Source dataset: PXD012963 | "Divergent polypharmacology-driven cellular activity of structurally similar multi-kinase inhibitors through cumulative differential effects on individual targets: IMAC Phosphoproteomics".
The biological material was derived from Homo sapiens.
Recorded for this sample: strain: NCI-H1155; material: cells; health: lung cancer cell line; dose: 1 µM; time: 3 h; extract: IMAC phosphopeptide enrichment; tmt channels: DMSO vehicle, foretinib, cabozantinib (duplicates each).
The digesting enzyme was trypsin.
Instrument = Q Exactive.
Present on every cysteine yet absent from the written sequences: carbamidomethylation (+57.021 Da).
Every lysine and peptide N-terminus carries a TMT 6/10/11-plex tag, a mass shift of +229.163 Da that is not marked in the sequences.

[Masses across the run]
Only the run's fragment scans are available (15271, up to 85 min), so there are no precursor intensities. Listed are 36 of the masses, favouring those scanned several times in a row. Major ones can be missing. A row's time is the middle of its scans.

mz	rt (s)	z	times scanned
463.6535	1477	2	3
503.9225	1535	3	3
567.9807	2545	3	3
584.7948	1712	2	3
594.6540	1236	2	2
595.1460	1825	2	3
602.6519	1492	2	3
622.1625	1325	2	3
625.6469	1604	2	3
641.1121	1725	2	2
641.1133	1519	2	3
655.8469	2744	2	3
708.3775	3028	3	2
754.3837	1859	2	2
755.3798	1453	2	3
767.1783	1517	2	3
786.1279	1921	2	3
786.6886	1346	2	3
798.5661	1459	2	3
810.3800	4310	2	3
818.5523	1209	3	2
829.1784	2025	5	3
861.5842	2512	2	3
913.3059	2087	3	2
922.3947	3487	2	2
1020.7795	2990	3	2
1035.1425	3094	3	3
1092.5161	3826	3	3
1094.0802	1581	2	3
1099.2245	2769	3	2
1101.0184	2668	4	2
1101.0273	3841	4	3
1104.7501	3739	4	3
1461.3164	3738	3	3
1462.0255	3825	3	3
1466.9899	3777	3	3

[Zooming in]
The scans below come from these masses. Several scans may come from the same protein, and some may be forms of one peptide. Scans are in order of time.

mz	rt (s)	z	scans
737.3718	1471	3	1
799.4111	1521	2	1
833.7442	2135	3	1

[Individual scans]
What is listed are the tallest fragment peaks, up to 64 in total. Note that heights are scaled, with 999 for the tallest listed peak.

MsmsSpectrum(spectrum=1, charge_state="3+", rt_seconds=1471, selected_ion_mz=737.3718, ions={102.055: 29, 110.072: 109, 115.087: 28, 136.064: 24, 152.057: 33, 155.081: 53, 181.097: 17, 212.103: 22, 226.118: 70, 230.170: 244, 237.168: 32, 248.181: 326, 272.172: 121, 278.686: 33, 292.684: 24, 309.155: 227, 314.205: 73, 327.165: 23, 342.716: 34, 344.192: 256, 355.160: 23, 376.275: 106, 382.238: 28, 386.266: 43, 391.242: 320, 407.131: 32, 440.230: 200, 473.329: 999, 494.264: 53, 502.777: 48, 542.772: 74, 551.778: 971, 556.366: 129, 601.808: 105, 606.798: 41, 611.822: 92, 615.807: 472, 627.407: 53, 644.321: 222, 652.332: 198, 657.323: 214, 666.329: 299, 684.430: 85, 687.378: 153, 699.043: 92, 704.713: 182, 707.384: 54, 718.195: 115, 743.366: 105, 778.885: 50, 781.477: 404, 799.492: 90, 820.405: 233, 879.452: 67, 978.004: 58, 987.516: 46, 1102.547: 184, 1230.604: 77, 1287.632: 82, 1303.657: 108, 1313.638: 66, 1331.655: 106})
Matches:
- RWDQTADQTPGAT(ph)PK, 0.99
From: Splicing factor 3B subunit 1 (SF3B1, O75533)
Peak assignments:
mz,ion
376.275,y1+
473.329,y2+
237.168,y2++
879.452,y6+
440.230,y6++
687.378,b3+
344.192,b3++
987.516,b6+
494.264,b6++
1102.547,b7+
551.778,b7++
1230.604,b8+
615.807,b8++
1331.655,b9+
666.329,b9++
743.366,b11++
778.885,b12++
556.366,y3-H3PO4+
278.686,y3-H3PO4++
627.407,y4-H3PO4+
314.205,y4-H3PO4++
684.430,y5-H3PO4+
342.716,y5-H3PO4++
781.477,y6-H3PO4+
391.242,y6-H3PO4++
542.772,b7-H2O++
606.798,b8-H2O++
1313.638,b9-H2O+
657.323,b9-H2O++
820.405,b13-H3PO4++
1303.657,a9+
704.713,p-H3PO4+++
155.081,internal-PG
226.118,internal-PGA
309.155,internal-QTP-H2O
327.165,internal-QTP
407.131,internal-PGAT(ph)
230.170,cleaved tag

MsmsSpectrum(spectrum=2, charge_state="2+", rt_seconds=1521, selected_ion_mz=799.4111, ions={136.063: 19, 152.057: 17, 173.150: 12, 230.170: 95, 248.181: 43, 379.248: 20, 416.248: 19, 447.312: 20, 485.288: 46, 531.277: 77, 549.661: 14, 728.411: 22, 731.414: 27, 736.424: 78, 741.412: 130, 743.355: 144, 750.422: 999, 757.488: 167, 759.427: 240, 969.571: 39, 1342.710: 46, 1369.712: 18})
Matches:
- WDET(ph)PGRAK, 0.99
From: Splicing factor 3B subunit 1 (SF3B1, O75533)
Peak assignments:
mz,ion
447.312,y2+
757.488,y5+
379.248,y5++
416.248,b1+
531.277,b2+
969.571,y7-H3PO4+
485.288,y7-H3PO4++
743.355,b4-H3PO4+
750.422,p-H3PO4++
230.170,cleaved tag

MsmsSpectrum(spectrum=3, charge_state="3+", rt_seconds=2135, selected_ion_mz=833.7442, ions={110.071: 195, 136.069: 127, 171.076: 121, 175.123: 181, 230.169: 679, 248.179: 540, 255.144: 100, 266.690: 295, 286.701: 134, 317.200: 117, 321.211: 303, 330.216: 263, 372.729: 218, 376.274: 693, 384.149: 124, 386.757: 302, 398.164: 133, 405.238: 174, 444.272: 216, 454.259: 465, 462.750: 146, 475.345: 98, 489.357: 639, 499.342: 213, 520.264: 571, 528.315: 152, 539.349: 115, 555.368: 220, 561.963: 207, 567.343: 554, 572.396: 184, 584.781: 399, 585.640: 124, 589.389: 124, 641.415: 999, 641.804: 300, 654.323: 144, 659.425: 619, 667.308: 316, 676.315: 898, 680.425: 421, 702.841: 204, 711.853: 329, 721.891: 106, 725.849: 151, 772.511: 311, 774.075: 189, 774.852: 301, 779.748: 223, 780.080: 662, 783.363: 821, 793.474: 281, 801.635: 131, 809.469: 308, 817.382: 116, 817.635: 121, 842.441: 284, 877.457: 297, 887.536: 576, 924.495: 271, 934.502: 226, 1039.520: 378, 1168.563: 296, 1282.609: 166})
Matches:
- SHILEDDENS(ph)VDISM(ox)LK, 0.99
From: WD repeat and HMG-box DNA-binding protein 1 (WDHD1, O75717)
Peak assignments:
mz,ion
376.274,y1+
489.357,y2+
317.200,b1+
454.259,b2+
567.343,b3+
680.425,b4+
809.469,b5+
405.238,b5++
924.495,b6+
462.750,b6++
1039.520,b7+
520.264,b7++
1168.563,b8+
584.781,b8++
1282.609,b9+
641.804,b9++
572.396,y3-CH4SO+
659.425,y4-CH4SO+
772.511,y5-CH4SO+
887.536,y6-CH4SO+
934.502,y6-NH3+
676.315,b10-H3PO4++
725.849,b11-H3PO4++
783.363,b12-H3PO4++
539.349,a3+
110.071,imm(H)
230.169,cleaved tag

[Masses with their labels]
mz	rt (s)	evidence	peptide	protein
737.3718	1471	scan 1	RWDQTADQTPGAT(ph)PK	SF3B1
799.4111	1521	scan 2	WDET(ph)PGRAK	SF3B1
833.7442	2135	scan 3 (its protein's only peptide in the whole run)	SHILEDDENS(ph)VDISM(ox)LK	WDHD1 (rests on one peptide)

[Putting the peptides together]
- Scans 1 and 2: 2 peptides of Splicing factor 3B subunit 1 (SF3B1, O75533). These scans cover residues 199-213 and 232-240 of its 1304 residues.